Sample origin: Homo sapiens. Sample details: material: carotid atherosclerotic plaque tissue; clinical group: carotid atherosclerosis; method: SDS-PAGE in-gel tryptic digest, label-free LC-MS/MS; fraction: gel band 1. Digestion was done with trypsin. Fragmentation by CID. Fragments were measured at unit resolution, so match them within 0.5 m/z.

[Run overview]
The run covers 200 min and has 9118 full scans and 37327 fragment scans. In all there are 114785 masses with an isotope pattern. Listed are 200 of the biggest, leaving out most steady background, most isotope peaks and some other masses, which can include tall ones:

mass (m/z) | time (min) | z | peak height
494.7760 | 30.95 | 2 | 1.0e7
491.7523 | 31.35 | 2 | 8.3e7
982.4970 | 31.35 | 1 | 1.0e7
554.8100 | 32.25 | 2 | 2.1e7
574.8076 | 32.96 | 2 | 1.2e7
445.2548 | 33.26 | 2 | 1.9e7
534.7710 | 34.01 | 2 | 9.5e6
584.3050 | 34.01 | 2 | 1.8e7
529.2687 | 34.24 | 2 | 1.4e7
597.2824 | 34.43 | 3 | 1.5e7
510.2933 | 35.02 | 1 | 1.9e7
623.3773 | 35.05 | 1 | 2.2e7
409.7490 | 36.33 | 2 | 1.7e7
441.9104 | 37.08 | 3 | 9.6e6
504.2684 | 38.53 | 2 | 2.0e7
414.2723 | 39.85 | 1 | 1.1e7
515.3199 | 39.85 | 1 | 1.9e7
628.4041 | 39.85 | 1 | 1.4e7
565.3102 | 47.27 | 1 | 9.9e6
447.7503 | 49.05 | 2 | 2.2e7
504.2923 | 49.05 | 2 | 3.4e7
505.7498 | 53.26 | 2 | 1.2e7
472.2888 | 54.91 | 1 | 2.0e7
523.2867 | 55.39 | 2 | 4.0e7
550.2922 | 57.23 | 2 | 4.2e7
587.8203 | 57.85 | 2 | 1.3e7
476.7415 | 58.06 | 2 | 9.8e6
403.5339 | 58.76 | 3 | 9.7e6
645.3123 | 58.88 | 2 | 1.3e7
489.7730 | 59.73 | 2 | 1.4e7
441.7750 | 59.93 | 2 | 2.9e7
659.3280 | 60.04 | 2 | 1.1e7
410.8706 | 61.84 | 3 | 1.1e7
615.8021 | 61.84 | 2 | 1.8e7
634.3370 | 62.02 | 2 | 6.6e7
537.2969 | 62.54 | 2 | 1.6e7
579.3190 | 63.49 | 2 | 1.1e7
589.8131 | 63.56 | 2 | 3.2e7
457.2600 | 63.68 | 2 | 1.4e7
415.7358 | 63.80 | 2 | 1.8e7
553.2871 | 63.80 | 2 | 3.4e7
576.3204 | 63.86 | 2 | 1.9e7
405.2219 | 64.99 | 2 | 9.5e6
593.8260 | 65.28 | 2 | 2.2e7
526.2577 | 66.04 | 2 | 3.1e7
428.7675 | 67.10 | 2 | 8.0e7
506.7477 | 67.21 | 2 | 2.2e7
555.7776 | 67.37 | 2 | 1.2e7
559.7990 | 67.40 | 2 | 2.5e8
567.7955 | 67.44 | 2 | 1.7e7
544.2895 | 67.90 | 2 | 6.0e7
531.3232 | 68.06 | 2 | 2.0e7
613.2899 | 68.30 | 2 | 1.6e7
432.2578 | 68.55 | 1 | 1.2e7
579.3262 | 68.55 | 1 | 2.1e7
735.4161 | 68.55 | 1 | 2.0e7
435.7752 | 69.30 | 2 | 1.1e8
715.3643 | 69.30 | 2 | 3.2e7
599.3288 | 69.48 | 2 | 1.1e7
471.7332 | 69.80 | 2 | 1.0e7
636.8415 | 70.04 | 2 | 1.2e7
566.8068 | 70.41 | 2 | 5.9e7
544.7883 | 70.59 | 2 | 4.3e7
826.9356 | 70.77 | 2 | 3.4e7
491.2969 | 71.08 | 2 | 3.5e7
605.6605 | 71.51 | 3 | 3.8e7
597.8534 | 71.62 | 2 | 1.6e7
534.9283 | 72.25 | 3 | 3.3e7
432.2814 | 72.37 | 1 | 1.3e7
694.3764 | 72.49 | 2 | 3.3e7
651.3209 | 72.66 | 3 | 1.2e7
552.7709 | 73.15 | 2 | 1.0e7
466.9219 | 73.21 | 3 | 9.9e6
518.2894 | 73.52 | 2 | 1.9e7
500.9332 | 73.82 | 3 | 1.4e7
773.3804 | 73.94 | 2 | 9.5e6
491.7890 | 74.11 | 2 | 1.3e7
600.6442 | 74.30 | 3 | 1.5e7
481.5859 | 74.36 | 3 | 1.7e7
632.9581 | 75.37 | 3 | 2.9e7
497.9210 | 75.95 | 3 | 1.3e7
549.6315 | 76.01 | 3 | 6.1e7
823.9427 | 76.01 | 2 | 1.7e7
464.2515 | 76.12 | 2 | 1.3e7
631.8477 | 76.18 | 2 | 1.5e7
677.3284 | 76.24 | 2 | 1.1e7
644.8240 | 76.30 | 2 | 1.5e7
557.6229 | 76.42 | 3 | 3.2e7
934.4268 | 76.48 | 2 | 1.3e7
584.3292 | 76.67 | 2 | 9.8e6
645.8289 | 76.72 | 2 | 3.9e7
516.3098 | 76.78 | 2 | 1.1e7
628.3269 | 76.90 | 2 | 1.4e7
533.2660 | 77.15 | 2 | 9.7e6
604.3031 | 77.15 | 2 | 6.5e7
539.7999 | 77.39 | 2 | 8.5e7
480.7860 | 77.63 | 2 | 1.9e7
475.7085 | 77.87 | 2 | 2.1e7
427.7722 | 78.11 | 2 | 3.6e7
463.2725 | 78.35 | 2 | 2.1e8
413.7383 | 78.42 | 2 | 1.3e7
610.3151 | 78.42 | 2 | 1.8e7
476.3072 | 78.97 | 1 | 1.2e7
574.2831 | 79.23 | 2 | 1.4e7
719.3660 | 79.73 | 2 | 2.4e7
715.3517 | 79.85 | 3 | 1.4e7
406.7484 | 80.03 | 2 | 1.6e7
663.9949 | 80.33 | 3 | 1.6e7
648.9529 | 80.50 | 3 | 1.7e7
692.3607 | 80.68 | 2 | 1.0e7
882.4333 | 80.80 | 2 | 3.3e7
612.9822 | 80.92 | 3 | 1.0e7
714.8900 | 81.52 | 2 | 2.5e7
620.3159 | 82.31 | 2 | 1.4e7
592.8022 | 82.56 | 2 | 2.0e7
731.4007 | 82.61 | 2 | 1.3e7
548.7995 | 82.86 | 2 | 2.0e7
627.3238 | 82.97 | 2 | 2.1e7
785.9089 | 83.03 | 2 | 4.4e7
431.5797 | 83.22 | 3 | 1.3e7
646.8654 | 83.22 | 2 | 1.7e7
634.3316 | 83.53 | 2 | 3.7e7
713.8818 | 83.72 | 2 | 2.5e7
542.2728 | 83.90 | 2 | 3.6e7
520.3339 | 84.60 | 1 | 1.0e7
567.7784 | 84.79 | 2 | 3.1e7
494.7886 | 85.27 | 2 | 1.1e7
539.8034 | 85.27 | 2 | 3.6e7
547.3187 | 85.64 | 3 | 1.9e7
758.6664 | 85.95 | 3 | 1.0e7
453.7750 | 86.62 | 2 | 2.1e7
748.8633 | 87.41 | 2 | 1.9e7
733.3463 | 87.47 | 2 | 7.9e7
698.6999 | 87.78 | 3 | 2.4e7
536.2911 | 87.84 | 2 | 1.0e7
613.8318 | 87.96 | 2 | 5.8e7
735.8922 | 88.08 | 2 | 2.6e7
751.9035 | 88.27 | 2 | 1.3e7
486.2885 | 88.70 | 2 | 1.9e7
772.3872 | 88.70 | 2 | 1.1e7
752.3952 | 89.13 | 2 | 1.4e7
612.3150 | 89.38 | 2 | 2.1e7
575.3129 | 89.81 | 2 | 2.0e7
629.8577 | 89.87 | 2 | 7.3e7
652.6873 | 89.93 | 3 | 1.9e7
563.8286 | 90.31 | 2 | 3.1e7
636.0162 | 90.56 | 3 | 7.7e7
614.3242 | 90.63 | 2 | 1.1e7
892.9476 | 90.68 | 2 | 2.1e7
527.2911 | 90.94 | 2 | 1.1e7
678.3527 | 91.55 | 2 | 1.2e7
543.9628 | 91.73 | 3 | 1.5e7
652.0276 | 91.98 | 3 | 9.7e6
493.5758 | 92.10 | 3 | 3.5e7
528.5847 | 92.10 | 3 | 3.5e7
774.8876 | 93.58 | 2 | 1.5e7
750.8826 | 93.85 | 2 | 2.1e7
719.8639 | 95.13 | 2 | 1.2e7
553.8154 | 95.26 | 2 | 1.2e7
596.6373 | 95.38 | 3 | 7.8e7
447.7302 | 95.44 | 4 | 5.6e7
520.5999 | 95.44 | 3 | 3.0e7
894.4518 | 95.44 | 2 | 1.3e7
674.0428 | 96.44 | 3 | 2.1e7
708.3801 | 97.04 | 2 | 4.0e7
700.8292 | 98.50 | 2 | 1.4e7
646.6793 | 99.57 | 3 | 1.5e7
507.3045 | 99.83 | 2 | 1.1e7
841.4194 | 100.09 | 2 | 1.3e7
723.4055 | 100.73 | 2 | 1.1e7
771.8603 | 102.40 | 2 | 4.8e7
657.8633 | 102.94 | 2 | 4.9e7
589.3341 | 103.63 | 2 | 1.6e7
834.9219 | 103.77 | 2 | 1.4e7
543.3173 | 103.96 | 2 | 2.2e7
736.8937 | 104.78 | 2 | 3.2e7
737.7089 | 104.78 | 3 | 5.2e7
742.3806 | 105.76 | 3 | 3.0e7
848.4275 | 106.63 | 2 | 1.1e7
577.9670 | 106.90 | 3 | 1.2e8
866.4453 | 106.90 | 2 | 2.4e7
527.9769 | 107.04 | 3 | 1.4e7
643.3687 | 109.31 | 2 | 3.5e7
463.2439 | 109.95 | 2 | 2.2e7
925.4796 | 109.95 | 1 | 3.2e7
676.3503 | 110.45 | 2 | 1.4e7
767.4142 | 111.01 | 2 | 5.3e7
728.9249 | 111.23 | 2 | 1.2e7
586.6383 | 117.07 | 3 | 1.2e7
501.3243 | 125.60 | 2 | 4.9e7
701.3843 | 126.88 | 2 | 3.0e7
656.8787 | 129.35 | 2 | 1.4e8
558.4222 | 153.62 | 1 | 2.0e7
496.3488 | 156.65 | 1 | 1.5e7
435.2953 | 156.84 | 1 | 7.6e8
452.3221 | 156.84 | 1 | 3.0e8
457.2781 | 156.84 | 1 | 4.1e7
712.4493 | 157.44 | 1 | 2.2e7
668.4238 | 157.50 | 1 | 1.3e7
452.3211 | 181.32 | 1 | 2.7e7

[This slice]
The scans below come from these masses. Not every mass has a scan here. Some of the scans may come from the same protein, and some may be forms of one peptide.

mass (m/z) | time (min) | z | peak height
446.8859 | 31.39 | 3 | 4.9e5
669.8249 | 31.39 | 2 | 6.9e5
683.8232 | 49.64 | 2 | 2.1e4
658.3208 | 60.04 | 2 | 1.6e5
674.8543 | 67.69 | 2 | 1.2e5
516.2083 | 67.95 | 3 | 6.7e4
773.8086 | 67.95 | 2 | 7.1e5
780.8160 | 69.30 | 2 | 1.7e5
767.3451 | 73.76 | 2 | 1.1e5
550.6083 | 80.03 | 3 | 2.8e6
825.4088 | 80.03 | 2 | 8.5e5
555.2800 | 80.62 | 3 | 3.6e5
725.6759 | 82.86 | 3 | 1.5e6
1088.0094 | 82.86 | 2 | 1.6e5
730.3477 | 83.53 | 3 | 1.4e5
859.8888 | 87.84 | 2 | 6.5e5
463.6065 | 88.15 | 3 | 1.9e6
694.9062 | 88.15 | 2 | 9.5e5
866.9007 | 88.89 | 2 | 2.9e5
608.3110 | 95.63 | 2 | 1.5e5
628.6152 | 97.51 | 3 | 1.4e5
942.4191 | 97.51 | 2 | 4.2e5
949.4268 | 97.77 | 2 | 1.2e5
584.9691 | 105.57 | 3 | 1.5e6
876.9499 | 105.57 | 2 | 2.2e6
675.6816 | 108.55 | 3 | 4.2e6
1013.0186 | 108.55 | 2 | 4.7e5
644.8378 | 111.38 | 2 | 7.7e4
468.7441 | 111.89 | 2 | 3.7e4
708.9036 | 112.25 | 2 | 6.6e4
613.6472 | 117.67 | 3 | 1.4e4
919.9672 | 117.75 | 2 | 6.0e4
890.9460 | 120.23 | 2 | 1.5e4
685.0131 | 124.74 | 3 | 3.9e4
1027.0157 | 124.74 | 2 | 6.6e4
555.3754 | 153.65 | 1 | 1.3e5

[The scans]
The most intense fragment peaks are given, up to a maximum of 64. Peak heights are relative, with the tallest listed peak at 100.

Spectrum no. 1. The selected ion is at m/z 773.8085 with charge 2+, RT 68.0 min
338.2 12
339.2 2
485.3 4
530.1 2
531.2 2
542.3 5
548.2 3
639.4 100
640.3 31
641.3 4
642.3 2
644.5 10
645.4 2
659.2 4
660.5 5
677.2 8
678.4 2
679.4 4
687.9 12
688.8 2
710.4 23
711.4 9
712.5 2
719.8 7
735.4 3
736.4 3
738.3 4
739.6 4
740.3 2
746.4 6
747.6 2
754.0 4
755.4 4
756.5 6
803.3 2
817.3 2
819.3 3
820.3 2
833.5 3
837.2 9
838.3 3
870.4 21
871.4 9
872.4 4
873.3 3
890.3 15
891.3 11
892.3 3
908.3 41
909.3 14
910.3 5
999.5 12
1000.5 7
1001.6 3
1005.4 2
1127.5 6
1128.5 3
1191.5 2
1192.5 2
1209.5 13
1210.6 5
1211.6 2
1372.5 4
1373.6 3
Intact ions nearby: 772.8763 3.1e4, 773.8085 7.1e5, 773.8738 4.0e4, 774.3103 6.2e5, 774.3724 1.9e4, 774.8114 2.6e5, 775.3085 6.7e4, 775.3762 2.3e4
Match: GDSC(cam)QEC(cam)APGFYR, 99%
Protein: Laminin subunit alpha-5 (LAMA5, O15230)
Ions assigned:
y5 639.4
b8 908.3
y5 iso1 640.3
y6 710.4
y7 870.4
b8-H2O 890.3
b8 iso1 909.3
b11 1209.5
y11²⁺ 687.9
y8 999.5
y2 338.2
y10²⁺ 644.5
y6 iso1 711.4
y7 iso1 871.4
b7 837.2
b6 677.2
y8 iso1 1000.5
y9 1127.5
b11 iso1 1210.6
y4 542.3
b12 1372.5
y3 485.3
b6-H2O 659.2
b7-H2O 819.3
b5 548.2
y9 iso1 1128.5
b12 iso1 1373.6
b7 iso1 838.3
b9 1005.4
b11-H2O 1191.5

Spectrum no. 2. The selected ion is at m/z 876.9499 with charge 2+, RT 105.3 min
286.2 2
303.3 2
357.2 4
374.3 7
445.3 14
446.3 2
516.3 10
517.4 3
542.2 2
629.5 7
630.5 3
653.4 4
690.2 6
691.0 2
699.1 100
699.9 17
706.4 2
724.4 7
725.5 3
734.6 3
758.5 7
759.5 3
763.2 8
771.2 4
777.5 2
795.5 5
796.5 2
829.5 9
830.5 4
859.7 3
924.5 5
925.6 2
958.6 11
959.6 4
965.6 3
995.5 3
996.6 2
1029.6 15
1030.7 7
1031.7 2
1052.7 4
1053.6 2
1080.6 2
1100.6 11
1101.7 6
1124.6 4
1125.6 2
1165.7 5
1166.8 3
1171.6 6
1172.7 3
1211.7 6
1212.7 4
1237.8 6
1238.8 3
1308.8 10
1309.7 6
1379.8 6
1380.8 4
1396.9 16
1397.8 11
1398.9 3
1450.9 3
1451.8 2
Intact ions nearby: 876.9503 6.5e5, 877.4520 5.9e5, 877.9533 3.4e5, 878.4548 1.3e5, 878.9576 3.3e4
Match: DLGAPQAAAEAELAAAQR, 99%
Protein: Laminin subunit alpha-5 (LAMA5, O15230)
Ions assigned:
y14²⁺ 699.1
y14 1396.9
y10 1029.6
y4 445.3
y14 iso1 1397.8
y9 958.6
y11 1100.6
b14 1308.8
y5 516.3
y8 829.5
y16²⁺ 763.2
b8 724.4
y3 374.3
y7 758.5
y10 iso1 1030.7
y6 629.5
b13 1237.8
b14 iso1 1309.7
y11 iso1 1101.7
y12 1171.6
b9 795.5
b10 924.5
b7 653.4
y9 iso1 959.6
b12 1124.6
y8 iso1 830.5
b13 iso1 1238.8
y7 iso1 759.5
y15²⁺ 734.6
b11 995.5
y12 iso1 1172.7
y5 iso1 517.4
y6 iso1 630.5
b8 iso1 725.5
b11 iso1 996.6
b12 iso1 1125.6
y4 iso1 446.3
y2 303.3
b8-H2O 706.4
b10 iso1 925.6
b9 iso1 796.5
b9-H2O 777.5

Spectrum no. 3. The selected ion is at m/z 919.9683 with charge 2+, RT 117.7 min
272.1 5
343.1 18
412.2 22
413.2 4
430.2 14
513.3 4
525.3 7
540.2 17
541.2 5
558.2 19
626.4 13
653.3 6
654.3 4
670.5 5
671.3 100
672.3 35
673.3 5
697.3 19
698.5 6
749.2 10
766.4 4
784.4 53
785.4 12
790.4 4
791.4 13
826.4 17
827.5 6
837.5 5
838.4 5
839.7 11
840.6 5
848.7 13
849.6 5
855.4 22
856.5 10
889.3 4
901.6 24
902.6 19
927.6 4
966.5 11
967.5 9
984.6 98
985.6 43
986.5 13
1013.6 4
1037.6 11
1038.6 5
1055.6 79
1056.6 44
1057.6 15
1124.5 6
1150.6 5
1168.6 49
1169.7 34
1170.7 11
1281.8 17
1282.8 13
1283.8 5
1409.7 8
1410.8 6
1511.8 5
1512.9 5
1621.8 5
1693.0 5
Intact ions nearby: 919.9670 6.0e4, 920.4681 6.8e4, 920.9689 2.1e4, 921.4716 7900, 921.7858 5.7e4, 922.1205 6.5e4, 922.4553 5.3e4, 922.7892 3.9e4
Match: (fo)-DQASQLLAGTEATLGHAK, 85%
Protein: Laminin subunit alpha-5 (LAMA5, O15230)
Ions assigned:
b6 671.3
y10 984.6
y11 1055.6
b7 784.4
y12 1168.6
y11 iso1 1056.6
y10 iso1 985.6
b6 iso1 672.3
y12 iso1 1169.7
y4 or b4-H2O 412.2
b8 855.4
b5 558.2
y7 697.3
b3 343.1
b5-H2O 540.2
y8 826.4
y13 1281.8
b4 430.2
y13 iso1 1282.8
y17²⁺ 848.7
y6 626.4
b7 iso1 785.4
y11-H2O 1037.6
y10-H2O 966.5
y17-H2O²⁺ 839.7
b8 iso1 856.5
y15²⁺ 749.2
y5 525.3
b11-H2O 1124.5
b6-H2O 653.3
b8-NH3 838.4
b16 1621.8
b2 272.1
b8-H2O 837.5
b17 1693.0
y12-H2O 1150.6
y9 927.6
b10 1013.6
b7-H2O 766.4

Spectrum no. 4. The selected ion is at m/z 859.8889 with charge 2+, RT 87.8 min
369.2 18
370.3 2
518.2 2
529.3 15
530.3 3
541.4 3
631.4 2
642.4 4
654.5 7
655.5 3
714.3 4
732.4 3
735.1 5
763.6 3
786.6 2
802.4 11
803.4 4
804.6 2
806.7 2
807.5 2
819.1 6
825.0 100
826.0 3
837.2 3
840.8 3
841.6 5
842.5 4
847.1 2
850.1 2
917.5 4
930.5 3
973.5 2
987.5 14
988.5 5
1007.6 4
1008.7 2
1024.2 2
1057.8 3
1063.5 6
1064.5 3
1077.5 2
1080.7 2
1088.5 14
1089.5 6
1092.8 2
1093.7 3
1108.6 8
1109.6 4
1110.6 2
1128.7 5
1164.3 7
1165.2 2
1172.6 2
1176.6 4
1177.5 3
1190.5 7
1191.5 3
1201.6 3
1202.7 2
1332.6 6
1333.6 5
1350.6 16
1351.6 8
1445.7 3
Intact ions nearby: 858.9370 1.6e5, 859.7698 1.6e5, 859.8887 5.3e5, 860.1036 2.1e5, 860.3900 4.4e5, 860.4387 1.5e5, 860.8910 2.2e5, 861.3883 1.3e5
Match: LC(cam)DELTGQC(cam)IC(cam)PPR, 99%
Protein: Laminin subunit alpha-5 (LAMA5, O15230)
Ions assigned:
y3 369.2
b11 1350.6
y4 529.3
y8 987.5
y9 1088.5
y6 802.4
b11 iso1 1351.6
b10 1190.5
y9 iso1 1089.5
b11-H2O 1332.6
y8 iso1 988.5
b6-H2O 714.3
b8 917.5
y5 642.4
y10 1201.6
b10 iso1 1191.5
y7 930.5
y4 iso1 530.3
b6 732.4
y12 1445.7
b5 631.4
b10-H2O 1172.6
b9 1077.5
y3 iso1 370.3
y10 iso1 1202.7
b4 518.2

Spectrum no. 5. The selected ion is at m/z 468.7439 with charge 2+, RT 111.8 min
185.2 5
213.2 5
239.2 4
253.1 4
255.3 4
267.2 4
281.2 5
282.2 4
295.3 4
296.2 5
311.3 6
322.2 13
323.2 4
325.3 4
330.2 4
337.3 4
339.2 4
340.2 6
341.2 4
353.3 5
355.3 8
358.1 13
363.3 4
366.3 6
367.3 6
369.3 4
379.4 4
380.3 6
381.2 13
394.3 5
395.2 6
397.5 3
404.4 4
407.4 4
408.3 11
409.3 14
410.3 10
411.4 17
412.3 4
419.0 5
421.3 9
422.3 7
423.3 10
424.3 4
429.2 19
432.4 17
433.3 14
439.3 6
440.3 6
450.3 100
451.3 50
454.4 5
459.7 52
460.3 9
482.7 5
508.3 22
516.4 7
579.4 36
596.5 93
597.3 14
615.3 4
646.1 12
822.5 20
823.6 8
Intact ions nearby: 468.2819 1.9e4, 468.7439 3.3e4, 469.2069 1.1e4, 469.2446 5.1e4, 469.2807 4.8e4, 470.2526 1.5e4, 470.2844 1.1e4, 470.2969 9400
Match: (fo)-DTLASVFR, 60% / DT(fo)LASVFR, 10%
Same sequence; the site is what is uncertain.
Protein: Laminin subunit alpha-5 (LAMA5, O15230), if the peptide is right
Ions assigned under the best match:
prec-H2O²⁺ 459.7
y5 579.4
y4 508.3
b4 429.2
y2 322.2
b3 358.1
y3 421.3
b5 516.4
b3-H2O 340.2
a3 330.2
b6 615.3

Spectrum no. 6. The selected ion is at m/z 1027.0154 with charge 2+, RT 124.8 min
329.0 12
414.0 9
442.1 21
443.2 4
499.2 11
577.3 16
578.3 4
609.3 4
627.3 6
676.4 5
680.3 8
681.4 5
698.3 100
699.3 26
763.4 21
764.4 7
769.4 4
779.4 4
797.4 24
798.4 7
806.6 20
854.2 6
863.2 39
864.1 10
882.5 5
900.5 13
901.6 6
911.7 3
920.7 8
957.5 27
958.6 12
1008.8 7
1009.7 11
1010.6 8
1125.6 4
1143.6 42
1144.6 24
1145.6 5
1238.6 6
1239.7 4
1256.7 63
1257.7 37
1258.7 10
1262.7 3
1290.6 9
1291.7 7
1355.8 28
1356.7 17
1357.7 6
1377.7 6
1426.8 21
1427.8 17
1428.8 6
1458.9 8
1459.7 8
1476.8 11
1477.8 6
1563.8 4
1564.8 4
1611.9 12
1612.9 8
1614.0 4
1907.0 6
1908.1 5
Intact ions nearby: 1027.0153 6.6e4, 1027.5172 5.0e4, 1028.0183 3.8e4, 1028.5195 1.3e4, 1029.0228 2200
Match: (fo)-GQDLGQAVLDAGHSVSTLEK, 85%
Protein: Laminin subunit alpha-5 (LAMA5, O15230)
Ions assigned:
b7 698.3
y12 1256.7
y11 1143.6
y17²⁺ 863.2
y12 iso1 1257.7
y13 1355.8
y9 957.5
b7 iso1 699.3
b8 797.4
y11 iso1 1144.6
y7 763.4
b4 442.1
y14 1426.8
y16²⁺ 806.6
y13 iso1 1356.7
y14 iso1 1427.8
y5 577.3
y8 900.5
b3 329.0
y16 1611.9
y9 iso1 958.6
b5 499.2
b15 1476.8
b13 1290.6
y18²⁺ 920.7
y16 iso1 1612.9
b7-H2O 680.3
b8 iso1 798.4
y7 iso1 764.4
b13 iso1 1291.7
b6 627.3
b15 iso1 1477.8
y8 iso1 901.6
b19 1907.0
y12-H2O 1238.6
b14 1377.7
y6 676.4
b19 iso1 1908.1
y5 iso1 578.3
a8 769.4
b4 iso1 443.2
b16 1563.8
b6-H2O 609.3
b8-H2O 779.4
b16 iso1 1564.8
a13 1262.7

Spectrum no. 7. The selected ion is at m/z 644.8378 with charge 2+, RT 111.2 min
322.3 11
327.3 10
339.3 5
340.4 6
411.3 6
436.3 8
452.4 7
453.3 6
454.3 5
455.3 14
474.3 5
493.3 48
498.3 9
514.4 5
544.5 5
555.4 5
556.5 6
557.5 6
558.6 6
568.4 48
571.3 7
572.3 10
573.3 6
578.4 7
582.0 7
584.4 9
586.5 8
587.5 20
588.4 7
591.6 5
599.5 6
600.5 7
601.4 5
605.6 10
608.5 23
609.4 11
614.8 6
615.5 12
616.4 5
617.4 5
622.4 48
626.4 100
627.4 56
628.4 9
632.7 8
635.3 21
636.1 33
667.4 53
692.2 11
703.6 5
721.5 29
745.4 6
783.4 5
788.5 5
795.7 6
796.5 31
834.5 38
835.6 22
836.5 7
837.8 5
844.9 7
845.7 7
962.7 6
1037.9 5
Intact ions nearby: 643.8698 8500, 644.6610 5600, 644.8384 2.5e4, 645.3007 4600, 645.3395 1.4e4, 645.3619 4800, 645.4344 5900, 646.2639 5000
Match: (fo)-GQLQLVEGNFR, 90%
Protein: Laminin subunit alpha-5 (LAMA5, O15230)
Ions assigned:
b6 667.4
y4 493.3
y5 622.4
b5 568.4
y7 834.5
prec-H2O²⁺ 636.1
b7 796.5
y6 721.5
y7 iso1 835.6
b4 455.3
y2 322.3
b3 327.3
y3 436.3
y8 962.7

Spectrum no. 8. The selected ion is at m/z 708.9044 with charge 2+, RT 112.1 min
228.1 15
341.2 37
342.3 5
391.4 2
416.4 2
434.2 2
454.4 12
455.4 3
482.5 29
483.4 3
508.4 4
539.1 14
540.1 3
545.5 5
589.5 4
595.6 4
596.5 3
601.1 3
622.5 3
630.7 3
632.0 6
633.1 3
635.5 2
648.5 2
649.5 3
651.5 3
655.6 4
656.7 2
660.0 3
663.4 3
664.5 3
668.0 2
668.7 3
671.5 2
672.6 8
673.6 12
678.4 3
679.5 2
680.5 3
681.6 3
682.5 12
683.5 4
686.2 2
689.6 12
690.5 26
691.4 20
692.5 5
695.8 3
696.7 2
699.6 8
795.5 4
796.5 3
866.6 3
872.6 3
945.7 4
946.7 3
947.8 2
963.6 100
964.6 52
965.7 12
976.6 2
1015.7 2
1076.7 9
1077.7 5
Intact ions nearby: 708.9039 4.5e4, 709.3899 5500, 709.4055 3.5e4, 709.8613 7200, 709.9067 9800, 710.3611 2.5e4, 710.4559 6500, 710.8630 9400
Match: (fo)-AGALLPAIHEQLR, 85%
Protein: Laminin subunit alpha-5 (LAMA5, O15230)
Ions assigned:
y8 963.6
y8 iso1 964.6
b4 341.2
y8²⁺ 482.5
b3 228.1
y9²⁺ 539.1
y5 682.5
b5 454.4
y9 1076.7
y4 545.5
y9 iso1 1077.7
y8-H2O 945.7
y6 795.5
y5 iso1 683.5
y7 866.6
b5 iso1 455.4
b9 872.6
y3 416.4

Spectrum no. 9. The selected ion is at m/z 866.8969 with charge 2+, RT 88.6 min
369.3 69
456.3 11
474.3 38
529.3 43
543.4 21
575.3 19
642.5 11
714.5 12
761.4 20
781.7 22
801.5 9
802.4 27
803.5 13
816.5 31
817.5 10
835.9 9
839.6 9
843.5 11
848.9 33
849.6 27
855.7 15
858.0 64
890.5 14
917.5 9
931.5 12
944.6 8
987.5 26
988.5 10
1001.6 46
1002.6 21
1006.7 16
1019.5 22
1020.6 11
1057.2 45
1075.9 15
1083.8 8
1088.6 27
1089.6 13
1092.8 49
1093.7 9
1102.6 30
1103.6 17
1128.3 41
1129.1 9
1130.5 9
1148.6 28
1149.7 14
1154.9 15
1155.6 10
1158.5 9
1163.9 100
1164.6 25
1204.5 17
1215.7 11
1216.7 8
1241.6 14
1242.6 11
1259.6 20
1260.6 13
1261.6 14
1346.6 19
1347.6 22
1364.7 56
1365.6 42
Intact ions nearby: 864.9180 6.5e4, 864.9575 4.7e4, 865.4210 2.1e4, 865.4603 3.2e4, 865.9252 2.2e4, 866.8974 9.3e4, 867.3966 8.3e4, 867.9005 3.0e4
Relative to scan 4, the neutral mass is about 14.02 Da heavier. Recurring here: scan 4's b8, y3, y4 and y5. Shifted by that mass: that scan's b10 to 1204.5, b11 to 1364.7, y6 to 816.5, y7 to 944.6, y8 to 1001.6.
Match: LC(cam)DELTGQC(pam)IC(cam)PPR, 75%
Protein: Laminin subunit alpha-5 (LAMA5, O15230), if the peptide is right
Ions assigned:
y3 369.3
prec-H2O²⁺ 858.0
b11 1364.7
y8 1001.6
y4 529.3
b11 iso1 1365.6
y6 816.5
y9 1102.6
b11-NH3 1347.6
y8 iso1 1002.6
a7 761.4
b11-H2O 1346.6
y9 iso1 1103.6
b10 1204.5
b6-H2O 714.5
y10 1215.7
y5 642.5
y6 iso1 817.5
b8 917.5
y7 944.6
y10 iso1 1216.7

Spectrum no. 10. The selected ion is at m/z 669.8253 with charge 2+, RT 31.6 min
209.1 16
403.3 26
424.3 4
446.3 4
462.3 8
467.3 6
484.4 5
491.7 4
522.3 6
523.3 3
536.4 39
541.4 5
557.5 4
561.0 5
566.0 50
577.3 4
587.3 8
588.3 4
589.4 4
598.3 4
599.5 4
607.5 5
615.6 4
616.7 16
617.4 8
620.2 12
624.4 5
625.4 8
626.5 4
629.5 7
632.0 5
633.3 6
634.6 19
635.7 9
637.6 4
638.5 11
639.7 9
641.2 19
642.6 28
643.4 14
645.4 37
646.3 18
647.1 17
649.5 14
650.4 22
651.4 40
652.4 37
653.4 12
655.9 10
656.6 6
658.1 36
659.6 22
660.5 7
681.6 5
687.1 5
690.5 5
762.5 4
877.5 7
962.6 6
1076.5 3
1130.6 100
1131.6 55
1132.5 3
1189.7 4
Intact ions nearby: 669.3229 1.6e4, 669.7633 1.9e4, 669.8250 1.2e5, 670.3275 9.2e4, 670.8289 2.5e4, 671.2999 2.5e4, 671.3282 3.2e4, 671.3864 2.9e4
Match: AHPASNAIDGTER, 99%
Protein: Laminin subunit alpha-5 (LAMA5, O15230)
Ions assigned:
y11 1130.6
y11 iso1 1131.6
y11²⁺ 566.0
y12²⁺ 634.6
b2 209.1
b7 649.5
y4 462.3
b9 877.5
y9 962.6
y6 690.5
y5 577.3
b8 762.5
b5-H2O 446.3

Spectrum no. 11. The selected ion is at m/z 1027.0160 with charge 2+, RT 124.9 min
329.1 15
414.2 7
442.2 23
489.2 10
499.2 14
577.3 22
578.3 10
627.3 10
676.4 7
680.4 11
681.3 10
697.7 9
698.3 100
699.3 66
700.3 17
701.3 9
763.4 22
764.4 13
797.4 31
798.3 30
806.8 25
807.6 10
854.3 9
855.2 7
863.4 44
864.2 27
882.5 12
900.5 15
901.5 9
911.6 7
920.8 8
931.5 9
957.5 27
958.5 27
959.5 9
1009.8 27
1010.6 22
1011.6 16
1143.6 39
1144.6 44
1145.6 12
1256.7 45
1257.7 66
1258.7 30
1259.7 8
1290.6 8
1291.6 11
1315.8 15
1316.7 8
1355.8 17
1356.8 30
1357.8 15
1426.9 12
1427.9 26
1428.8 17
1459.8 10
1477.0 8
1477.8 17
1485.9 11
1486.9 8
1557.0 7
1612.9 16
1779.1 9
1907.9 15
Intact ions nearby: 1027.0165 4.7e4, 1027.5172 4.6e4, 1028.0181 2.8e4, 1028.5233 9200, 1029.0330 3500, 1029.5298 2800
Same precursor as scan 6 and at about the same time. The peaks in common include that scan's y8, y9, y11, y12, y13, y16²⁺, y17²⁺ and y18²⁺.
Match: (fo)-GQDLGQAVLDAGHSVSTLEK, 90%
Protein: Laminin subunit alpha-5 (LAMA5, O15230)
Ions assigned:
b7 698.3
y12 1256.7
y17²⁺ 863.4
y11 1143.6
b8 797.4
y9 957.5
y16²⁺ 806.8
b4 442.2
y7 763.4
y5 577.3
y13 1355.8
y8 900.5
b3 329.1
b5 499.2
y7 iso1 764.4
a9 or y8-H2O 882.5
b7-H2O 680.4
b6 627.3
y5 iso1 578.3
b15-NH3 1459.8
y8 iso1 901.5
y18²⁺ 920.8
b13 1290.6
y18-H2O²⁺ 911.6
y6 676.4
a4 414.2

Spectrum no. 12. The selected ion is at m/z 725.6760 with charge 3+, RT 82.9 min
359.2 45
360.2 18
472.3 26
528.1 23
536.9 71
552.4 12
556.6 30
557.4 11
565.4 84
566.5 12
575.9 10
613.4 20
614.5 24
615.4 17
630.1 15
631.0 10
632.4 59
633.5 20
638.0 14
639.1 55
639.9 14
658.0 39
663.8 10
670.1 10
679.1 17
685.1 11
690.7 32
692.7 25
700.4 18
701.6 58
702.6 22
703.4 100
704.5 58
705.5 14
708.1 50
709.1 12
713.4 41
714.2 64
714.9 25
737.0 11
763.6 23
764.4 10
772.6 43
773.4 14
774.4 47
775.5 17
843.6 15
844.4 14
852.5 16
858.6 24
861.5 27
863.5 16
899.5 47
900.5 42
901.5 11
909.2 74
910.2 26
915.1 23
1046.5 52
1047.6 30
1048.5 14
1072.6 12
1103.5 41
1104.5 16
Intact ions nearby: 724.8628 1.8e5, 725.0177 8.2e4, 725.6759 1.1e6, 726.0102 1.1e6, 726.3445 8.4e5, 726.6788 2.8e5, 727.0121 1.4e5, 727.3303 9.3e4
Match: VSC(cam)ISSHGAFGPNSAAC(cam)LPSR, 99%
Protein: Laminin subunit alpha-5 (LAMA5, O15230)
Ions assigned:
y6 703.4
y11²⁺ 565.4
b18²⁺ 909.2
y10²⁺ 536.9
y5 632.4
b14²⁺ 701.6
y6 iso1 704.5
y12²⁺ 639.1
b10 1046.5
y7 774.4
b9 899.5
y3 359.2
b16²⁺ 772.6
b11 1103.5
b13²⁺ 658.0
b10 iso1 1047.6
y8 861.5
y4 472.3
y17²⁺ 858.6
y18²⁺ 915.1
y5 iso1 633.5
y7 iso1 775.5
b17²⁺ 852.5
b11 iso1 1104.5
y10 1072.6
b11²⁺ 552.4
b15²⁺ 737.0

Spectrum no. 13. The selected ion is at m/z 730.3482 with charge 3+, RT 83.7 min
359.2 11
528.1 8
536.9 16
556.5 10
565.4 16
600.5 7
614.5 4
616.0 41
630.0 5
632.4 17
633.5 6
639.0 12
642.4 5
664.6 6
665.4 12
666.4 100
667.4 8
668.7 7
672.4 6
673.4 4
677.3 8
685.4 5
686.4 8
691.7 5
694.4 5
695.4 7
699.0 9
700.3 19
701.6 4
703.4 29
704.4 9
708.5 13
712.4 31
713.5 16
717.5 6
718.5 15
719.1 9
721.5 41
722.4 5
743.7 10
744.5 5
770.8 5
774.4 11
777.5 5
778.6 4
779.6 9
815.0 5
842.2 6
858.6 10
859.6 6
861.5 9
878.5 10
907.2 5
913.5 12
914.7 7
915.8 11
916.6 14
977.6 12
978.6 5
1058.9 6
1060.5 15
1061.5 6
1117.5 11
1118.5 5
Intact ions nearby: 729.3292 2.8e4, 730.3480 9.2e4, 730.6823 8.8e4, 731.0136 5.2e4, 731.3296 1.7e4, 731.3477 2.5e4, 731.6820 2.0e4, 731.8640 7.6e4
Relative to scan 12, the neutral mass is about 14.02 Da heavier. Recurring here: that scan's y5, y6, y7, y8, y10²⁺, y11²⁺, y12²⁺ and y17²⁺. Moved by the same mass, divided by the ion's charge: scan 12's b9 to 913.5, b10 to 1060.5, b11 to 1117.5, b14²⁺ to 708.5, b16²⁺ to 779.6.
Match: VSC(pam)ISSHGAFGPNSAAC(cam)LPSR, 70%
Protein: Laminin subunit alpha-5 (LAMA5, O15230), if the peptide is right
Ions assigned:
y6 703.4
y5 632.4
y10²⁺ 536.9
y11²⁺ 565.4
b10 1060.5
b14²⁺ 708.5
y12²⁺ 639.0
b9 913.5
y7 774.4
b11 1117.5
y3 359.2
y17²⁺ 858.6
y6 iso1 704.4
y8 861.5
b16²⁺ 779.6
y6-NH3 686.4
b10 iso1 1061.5
y5 iso1 633.5
y16²⁺ 815.0
y6-H2O 685.4
b11 iso1 1118.5

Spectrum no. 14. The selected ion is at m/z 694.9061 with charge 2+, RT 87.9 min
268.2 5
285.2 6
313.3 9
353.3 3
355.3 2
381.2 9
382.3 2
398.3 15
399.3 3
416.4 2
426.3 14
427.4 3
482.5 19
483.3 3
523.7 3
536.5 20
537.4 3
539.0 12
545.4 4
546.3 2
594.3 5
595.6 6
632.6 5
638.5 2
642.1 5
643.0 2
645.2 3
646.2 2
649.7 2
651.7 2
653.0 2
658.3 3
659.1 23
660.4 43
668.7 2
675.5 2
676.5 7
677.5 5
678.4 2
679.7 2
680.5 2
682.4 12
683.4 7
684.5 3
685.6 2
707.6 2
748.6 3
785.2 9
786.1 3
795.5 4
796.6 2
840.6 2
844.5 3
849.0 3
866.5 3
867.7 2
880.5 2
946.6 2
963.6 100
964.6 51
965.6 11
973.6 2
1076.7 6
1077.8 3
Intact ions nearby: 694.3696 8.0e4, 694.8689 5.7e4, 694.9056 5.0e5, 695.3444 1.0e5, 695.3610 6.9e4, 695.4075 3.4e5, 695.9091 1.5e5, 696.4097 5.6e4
Against scan 8, this peptide measures about 28.00 Da lighter. Recurring here: that scan's y4, y5, y6, y7, y8, y8²⁺, y9 and y9²⁺. Shifted by that mass: scan 8's b4 to 313.3, b5 to 426.3, b9 to 844.5.
Match: AGALLPAIHEQLR, 99%
Protein: Laminin subunit alpha-5 (LAMA5, O15230)
Ions assigned:
y8 963.6
y8 iso1 964.6
y8²⁺ 482.5
b5 426.3
y9²⁺ 539.0
y5 682.4
b4 313.3
a4 285.2
y9 1076.7
y10²⁺ 595.6
b7 594.3
y4 545.4
y6 795.5
y7 866.5
b5 iso1 427.4
b9 844.5
y9 iso1 1077.8
b8 707.6
y6 iso1 796.6
y7 iso1 867.7
b10 973.6

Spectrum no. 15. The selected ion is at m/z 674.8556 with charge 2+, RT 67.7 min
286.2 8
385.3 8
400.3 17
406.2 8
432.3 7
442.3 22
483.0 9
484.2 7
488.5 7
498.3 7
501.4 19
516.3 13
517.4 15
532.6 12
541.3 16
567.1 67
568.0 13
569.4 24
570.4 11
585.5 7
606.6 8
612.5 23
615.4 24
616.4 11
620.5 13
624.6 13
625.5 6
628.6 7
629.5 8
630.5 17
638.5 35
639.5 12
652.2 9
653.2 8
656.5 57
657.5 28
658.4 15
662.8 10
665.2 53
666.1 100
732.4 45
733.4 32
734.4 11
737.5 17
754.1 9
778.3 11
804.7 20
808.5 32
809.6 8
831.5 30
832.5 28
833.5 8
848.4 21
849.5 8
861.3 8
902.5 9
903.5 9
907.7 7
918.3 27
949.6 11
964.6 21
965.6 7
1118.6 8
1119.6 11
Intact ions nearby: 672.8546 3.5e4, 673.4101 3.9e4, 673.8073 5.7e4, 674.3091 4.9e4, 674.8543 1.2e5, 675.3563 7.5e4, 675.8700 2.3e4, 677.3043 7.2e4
Match: (fo)-QEVGVAVHTPQR, 90%
Protein: Laminin subunit alpha-5 (LAMA5, O15230)
Ions assigned:
prec-H2O²⁺ 666.1
y5 638.5
y7 808.5
b8-NH3 831.5
b6 612.5
b4 442.3
y9 964.6
b8 848.4
y4 501.4
y3 400.3
y6 737.5
b5 541.3
y10²⁺ 532.6
y5 iso1 639.5
b9 949.6
y9²⁺ 483.0
b8 iso1 849.5
b3 385.3
y7 iso1 809.6
y8 907.7
y9 iso1 965.6

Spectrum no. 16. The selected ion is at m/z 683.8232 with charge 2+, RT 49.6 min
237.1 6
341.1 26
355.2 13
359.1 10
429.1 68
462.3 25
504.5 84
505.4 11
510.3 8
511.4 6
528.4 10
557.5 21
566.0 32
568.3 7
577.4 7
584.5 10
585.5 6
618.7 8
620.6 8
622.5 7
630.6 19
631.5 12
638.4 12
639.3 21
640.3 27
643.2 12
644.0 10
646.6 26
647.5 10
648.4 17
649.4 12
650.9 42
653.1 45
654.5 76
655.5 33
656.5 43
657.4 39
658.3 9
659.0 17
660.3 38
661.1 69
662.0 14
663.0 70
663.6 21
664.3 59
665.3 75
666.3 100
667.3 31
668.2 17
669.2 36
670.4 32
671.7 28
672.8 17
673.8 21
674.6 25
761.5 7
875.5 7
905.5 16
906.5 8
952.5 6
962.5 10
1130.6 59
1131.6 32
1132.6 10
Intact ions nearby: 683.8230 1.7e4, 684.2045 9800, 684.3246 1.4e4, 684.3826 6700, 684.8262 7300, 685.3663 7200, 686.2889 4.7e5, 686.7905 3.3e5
Match: (fo)-AHPASNAIDGTER, 30%
Protein: Laminin subunit alpha-5 (LAMA5, O15230), if the peptide is right
Ions assigned:
y11 1130.6
y11²⁺ 566.0
y11 iso1 1131.6
y4 462.3
prec-H2O²⁺ 674.6
b9 905.5
y9 or b10 962.5
b9 iso1 906.5
y7 761.5
y8 875.5
y5 577.4
b2 237.1

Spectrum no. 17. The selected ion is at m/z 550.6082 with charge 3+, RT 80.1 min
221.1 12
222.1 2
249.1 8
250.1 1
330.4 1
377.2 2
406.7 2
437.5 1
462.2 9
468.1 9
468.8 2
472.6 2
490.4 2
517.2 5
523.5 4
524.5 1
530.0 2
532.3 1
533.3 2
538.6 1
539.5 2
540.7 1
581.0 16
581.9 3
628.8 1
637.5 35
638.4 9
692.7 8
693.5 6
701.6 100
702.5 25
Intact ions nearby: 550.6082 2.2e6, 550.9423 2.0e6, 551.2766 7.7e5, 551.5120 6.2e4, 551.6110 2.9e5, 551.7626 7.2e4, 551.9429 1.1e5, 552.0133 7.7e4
Match: TFQLDTAVDRPC(cam)AR, 99%
Protein: Laminin subunit alpha-5 (LAMA5, O15230)
Ions assigned:
y12²⁺ 701.6
y11²⁺ 637.5
y10²⁺ 581.0
a2 221.1
y12³⁺ 468.1
a4 or y12-H2O³⁺ 462.2
y12-H2O²⁺ or y12-NH3²⁺ 692.7
b2 249.1
y13³⁺ 517.2
y9²⁺ 523.5
b3 377.2
b4 490.4

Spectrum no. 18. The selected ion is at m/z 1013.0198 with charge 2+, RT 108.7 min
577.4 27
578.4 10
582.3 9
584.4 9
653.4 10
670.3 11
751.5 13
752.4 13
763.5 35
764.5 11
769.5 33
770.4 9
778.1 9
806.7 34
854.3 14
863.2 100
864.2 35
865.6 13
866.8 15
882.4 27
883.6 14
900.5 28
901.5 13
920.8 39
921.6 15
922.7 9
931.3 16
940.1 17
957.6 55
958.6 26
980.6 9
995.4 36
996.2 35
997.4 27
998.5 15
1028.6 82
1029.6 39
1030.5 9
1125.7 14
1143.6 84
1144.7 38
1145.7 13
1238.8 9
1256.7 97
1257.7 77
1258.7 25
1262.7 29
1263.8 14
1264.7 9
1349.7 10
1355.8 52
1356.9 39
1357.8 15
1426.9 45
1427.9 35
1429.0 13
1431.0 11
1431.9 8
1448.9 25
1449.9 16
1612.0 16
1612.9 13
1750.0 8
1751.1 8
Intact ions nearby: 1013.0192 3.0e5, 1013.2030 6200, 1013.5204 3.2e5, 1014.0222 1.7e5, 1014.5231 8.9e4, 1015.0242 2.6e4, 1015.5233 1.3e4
Against scan 6, the neutral mass is about 27.99 Da lighter. The peaks in common include scan 6's y11, y12, y13, y14, y16, y16²⁺, y17²⁺ and y18²⁺. Moved by the same mass: that scan's b7 to 670.3, b8 to 769.5, b13 to 1262.7, b14 to 1349.7, b15 to 1448.9.
Match: GQDLGQAVLDAGHSVSTLEK, 99%
Protein: Laminin subunit alpha-5 (LAMA5, O15230)
Ions assigned:
y17²⁺ 863.2
y12 1256.7
y11 1143.6
y10 1028.6
y12 iso1 1257.7
y9 957.6
y13 1355.8
y14 1426.9
y18²⁺ 920.8
y13 iso1 1356.9
y10 iso1 1029.6
y11 iso1 1144.7
y14 iso1 1427.9
y7 763.5
y16²⁺ 806.7
b8 769.5
b13 1262.7
y8 900.5
y5 577.4
y9 iso1 958.6
b15 1448.9
b19²⁺ 940.1
b15 iso1 1449.9
y16 1612.0
b13 iso1 1263.8
b12 1125.7
b9-NH3 865.6
y16 iso1 1612.9
b8-H2O 751.5
y8 iso1 901.5
y7 iso1 764.5
b7 670.3
b14 1349.7
y5 iso1 578.4
b7-NH3 653.4
y15²⁺ 778.1
b10-NH3 980.6
b8 iso1 770.4
b6-NH3 582.3
b18 1750.0
b18 iso1 1751.1

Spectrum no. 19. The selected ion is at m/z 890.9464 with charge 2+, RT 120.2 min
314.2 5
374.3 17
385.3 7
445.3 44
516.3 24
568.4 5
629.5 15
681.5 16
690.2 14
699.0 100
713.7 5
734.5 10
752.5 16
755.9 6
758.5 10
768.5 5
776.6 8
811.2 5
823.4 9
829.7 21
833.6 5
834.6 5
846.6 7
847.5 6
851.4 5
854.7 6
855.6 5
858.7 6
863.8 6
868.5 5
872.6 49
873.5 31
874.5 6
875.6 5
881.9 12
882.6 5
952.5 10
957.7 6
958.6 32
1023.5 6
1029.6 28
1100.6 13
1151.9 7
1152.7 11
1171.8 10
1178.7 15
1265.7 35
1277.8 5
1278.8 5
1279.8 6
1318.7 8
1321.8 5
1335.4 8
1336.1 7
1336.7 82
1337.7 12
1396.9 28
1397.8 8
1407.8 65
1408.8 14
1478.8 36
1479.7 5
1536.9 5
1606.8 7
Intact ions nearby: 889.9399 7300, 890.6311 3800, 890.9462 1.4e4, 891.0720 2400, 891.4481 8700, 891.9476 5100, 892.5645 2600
Match: unidentified

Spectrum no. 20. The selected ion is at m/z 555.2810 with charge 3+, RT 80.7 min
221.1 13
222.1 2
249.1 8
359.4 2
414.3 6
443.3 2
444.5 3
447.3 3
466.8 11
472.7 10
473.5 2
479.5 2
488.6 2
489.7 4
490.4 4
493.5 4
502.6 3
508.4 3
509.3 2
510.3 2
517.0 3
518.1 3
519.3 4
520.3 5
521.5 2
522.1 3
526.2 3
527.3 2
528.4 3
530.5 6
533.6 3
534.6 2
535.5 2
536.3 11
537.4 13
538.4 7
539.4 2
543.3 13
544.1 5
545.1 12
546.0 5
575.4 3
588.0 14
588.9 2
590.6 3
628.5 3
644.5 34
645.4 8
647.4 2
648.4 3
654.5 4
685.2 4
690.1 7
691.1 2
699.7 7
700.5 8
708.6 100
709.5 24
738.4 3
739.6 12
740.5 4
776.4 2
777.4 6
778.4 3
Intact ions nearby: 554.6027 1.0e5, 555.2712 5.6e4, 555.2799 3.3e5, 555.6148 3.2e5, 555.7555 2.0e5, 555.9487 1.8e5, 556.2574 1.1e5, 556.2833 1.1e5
Compared with scan 17, the neutral mass is about 14.02 Da heavier. Recurring here: that scan's b2 and b4. Shifted by that mass, divided by the ion's charge: that scan's y10²⁺ to 588.0, y11²⁺ to 644.5, y12²⁺ to 708.6, y12³⁺ to 472.7.
Match: TFQLDTAVDRPC(pam)AR, 70%
Protein: Laminin subunit alpha-5 (LAMA5, O15230), if the peptide is right
Ions assigned:
y12²⁺ 708.6
y11²⁺ 644.5
y10²⁺ 588.0
a2 221.1
y12-H2O³⁺ 466.8
y12³⁺ 472.7
b2 249.1
b7 777.4
b4 490.4
b7 iso1 778.4

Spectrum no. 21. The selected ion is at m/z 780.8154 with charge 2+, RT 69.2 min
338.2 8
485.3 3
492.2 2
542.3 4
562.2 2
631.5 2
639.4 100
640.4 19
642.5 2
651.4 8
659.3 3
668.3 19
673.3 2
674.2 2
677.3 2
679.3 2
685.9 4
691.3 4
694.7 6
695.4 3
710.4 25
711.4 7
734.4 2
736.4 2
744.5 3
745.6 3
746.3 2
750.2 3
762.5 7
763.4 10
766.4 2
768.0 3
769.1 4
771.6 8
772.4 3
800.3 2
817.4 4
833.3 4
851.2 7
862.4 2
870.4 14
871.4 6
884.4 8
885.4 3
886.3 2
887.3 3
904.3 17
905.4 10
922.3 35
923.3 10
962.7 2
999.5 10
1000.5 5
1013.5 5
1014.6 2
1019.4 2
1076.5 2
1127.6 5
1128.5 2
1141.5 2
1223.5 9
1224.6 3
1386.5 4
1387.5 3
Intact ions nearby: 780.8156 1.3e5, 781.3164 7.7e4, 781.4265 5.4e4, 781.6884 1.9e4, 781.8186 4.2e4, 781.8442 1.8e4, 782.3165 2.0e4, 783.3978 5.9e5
Match: unknown

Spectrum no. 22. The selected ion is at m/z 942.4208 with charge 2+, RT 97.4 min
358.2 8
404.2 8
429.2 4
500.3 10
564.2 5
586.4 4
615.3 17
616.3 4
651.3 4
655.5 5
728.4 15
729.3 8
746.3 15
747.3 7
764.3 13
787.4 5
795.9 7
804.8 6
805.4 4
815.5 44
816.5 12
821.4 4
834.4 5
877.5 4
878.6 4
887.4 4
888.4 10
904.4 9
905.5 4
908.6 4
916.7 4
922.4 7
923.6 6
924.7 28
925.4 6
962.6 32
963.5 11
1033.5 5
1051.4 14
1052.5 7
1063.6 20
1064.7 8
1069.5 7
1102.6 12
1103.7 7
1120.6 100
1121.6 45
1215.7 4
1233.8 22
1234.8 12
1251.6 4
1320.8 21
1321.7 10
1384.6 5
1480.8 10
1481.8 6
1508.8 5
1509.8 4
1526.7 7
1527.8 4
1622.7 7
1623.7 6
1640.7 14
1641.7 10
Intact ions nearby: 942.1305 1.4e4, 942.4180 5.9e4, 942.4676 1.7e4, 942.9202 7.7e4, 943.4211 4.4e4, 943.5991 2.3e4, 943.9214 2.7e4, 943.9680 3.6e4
Match: C(cam)DQC(cam)SLGTFSLDAANPK, 99%
Protein: Laminin subunit alpha-5 (LAMA5, O15230)
Ions assigned:
y11 1120.6
y11 iso1 1121.6
y8 815.5
y9 962.6
y12 1233.8
y13 1320.8
y10 1063.6
y6 615.3
y7 728.4
b6-H2O 746.3
b9-H2O 1051.4
b15 1640.7
b6 764.3
y8 iso1 816.5
y12 iso1 1234.8
y11-H2O 1102.6
y9 iso1 963.5
b15 iso1 1641.7
y5 500.3
y13 iso1 1321.7
y14 1480.8
b8-H2O 904.4
b3 404.2
y10 iso1 1064.7
y7 iso1 729.3
y3 358.2
b15-H2O 1622.7
b9 1069.5
y15-H2O²⁺ 795.9
b14 1526.7
b8 922.4
y14 iso1 1481.8
b4 564.2
b14-H2O 1508.8
b12 1384.6
y12-H2O 1215.7
y6 iso1 616.3
b11-H2O 1251.6
y4 429.2
b14 iso1 1527.8
b7 821.4
b5 651.3

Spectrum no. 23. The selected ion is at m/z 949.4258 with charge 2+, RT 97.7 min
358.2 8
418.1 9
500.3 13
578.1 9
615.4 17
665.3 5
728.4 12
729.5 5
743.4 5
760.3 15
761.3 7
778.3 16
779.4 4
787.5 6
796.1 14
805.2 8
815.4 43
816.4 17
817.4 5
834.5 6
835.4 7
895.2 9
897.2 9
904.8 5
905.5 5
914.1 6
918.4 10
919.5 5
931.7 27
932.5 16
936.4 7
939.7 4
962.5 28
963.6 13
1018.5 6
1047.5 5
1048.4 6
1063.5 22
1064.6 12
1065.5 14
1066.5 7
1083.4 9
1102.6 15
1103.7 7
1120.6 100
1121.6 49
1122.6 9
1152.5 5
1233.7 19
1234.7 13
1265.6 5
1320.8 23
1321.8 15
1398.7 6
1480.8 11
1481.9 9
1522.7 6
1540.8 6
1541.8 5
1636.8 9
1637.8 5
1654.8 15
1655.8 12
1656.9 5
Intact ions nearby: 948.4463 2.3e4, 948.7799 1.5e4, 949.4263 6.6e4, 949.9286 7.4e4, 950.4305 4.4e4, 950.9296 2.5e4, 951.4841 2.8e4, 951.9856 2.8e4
Match: unassigned

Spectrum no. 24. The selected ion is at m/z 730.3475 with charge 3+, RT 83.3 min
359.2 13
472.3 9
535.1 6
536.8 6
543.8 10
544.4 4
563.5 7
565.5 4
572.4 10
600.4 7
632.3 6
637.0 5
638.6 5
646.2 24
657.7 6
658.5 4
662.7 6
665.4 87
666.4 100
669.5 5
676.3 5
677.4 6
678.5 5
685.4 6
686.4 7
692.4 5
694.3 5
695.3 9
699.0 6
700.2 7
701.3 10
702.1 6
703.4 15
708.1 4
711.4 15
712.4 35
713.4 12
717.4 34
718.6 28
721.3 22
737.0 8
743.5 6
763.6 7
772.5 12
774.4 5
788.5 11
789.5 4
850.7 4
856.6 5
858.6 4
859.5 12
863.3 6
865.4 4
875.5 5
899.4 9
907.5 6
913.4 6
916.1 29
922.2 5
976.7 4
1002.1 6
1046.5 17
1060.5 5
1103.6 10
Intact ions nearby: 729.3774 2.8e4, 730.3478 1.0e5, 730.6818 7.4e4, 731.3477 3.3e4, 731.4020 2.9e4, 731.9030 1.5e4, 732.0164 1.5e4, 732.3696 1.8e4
Compared with scan 12, the neutral mass is about 14.01 Da heavier. The peaks in common include scan 12's b9, b10, b11, b14²⁺, b15²⁺, b16²⁺, y3 and y4. Moved by the same mass, divided by the ion's charge: that scan's b17²⁺ to 859.5, b18²⁺ to 916.1, y6 to 717.4, y7 to 788.5, y8 to 875.5.
Match: VSC(cam)ISSHGAFGPNSAAC(pam)LPSR, 90%
Protein: Laminin subunit alpha-5 (LAMA5, O15230)
Ions assigned:
y6 717.4
b18²⁺ 916.1
y12²⁺ or y5 646.2
b10 1046.5
y3 359.2
b17²⁺ 859.5
b16²⁺ 772.5
y7 788.5
b11 1103.6
y11²⁺ 572.4
b14²⁺ 701.3
y4 472.3
b9 899.4
b15²⁺ 737.0
y19²⁺ 1002.1
y8 875.5
y7 iso1 789.5

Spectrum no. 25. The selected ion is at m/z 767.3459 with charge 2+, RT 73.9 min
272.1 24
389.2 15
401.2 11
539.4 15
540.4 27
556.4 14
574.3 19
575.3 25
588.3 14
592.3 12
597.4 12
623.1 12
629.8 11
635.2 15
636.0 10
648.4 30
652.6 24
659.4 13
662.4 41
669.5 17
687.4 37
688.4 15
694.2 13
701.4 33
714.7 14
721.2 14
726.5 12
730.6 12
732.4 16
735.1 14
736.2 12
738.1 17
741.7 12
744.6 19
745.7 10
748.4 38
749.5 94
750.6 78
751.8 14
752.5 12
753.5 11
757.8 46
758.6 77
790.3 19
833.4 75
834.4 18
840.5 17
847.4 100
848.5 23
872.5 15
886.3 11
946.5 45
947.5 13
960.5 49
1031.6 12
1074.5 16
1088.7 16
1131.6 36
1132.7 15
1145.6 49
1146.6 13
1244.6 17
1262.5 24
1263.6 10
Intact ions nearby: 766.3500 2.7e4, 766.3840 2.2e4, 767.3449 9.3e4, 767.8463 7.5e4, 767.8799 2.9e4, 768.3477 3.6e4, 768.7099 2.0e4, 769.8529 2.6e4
Match: C(cam)DIGGALGQSC(pam)EPR, 90%
Protein: Laminin subunit alpha-5 (LAMA5, O15230)
Ions assigned:
y7 847.4
prec-H2O²⁺ 758.6
y11 1145.6
y8 960.5
y5 662.4
b7 687.4
y4 575.3
b12 1262.5
y2 272.1
y7 iso1 848.5
y6 790.3
b6 574.3
b12-H2O 1244.6
y10 1088.7
b7 iso1 688.4
b3 389.2
b9 872.5
a7 659.4
y11 iso1 1146.6
y9 1031.6
y3 401.2
y12²⁺ 629.8
b12 iso1 1263.6

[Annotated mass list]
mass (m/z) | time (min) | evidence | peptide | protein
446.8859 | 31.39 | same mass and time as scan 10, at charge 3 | AHPASNAIDGTER | LAMA5
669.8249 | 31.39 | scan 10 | AHPASNAIDGTER | LAMA5
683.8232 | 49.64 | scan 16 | (fo)-AHPASNAIDGTER (only a guess) | LAMA5, if the peptide is right
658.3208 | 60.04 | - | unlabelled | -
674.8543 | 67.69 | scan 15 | (fo)-QEVGVAVHTPQR | LAMA5
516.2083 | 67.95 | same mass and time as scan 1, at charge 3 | GDSC(cam)QEC(cam)APGFYR | LAMA5
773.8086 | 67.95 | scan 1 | GDSC(cam)QEC(cam)APGFYR | LAMA5
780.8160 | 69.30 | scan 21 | unlabelled | -
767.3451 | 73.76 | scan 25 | C(cam)DIGGALGQSC(pam)EPR | LAMA5
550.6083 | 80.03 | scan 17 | TFQLDTAVDRPC(cam)AR | LAMA5
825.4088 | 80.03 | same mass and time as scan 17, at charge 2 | TFQLDTAVDRPC(cam)AR | LAMA5
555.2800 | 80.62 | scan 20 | TFQLDTAVDRPC(pam)AR (uncertain) | LAMA5, if the peptide is right
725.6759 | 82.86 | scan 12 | VSC(cam)ISSHGAFGPNSAAC(cam)LPSR | LAMA5
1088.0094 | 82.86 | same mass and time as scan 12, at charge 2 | VSC(cam)ISSHGAFGPNSAAC(cam)LPSR | LAMA5
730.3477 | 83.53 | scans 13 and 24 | VSC(cam)ISSHGAFGPNSAAC(pam)LPSR | LAMA5
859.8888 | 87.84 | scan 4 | LC(cam)DELTGQC(cam)IC(cam)PPR | LAMA5
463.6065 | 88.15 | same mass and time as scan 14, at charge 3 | AGALLPAIHEQLR | LAMA5
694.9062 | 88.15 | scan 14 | AGALLPAIHEQLR | LAMA5
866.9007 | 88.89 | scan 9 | LC(cam)DELTGQC(pam)IC(cam)PPR (uncertain) | LAMA5, if the peptide is right
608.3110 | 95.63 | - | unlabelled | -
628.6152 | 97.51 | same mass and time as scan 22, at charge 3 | C(cam)DQC(cam)SLGTFSLDAANPK | LAMA5
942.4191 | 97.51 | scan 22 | C(cam)DQC(cam)SLGTFSLDAANPK | LAMA5
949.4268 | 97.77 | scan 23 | unlabelled | -
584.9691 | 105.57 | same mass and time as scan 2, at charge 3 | DLGAPQAAAEAELAAAQR | LAMA5
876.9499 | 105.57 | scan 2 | DLGAPQAAAEAELAAAQR | LAMA5
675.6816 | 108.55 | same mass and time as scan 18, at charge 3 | GQDLGQAVLDAGHSVSTLEK | LAMA5
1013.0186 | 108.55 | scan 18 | GQDLGQAVLDAGHSVSTLEK | LAMA5
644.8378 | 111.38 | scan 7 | (fo)-GQLQLVEGNFR | LAMA5
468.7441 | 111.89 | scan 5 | (fo)-DTLASVFR (uncertain) | LAMA5, if the peptide is right
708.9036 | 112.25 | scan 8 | (fo)-AGALLPAIHEQLR | LAMA5
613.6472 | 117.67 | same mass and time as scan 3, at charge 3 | (fo)-DQASQLLAGTEATLGHAK | LAMA5
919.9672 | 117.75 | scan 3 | (fo)-DQASQLLAGTEATLGHAK | LAMA5
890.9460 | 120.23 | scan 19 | unlabelled | -
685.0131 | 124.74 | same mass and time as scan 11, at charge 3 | (fo)-GQDLGQAVLDAGHSVSTLEK | LAMA5
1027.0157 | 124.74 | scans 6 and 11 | (fo)-GQDLGQAVLDAGHSVSTLEK | LAMA5
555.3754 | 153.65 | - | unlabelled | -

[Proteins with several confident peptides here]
- Scans 1, 2, 3, 4, 6, 7, 8, 10, 11, 12, 14, 15, 17, 18, 22, 24 and 25: 13 peptides of Laminin subunit alpha-5 (LAMA5, O15230). These scans cover residues 114-126, 831-844, 1122-1133, 1204-1224, 1490-1503, 1607-1623, 1760-1770, 1839-1851, 2181-2193, 2259-2276, 2330-2347, 2669-2688 and 2918-2931 of its 3695 residues. Scans 5, 9, 13, 16 and 20 may belong here too.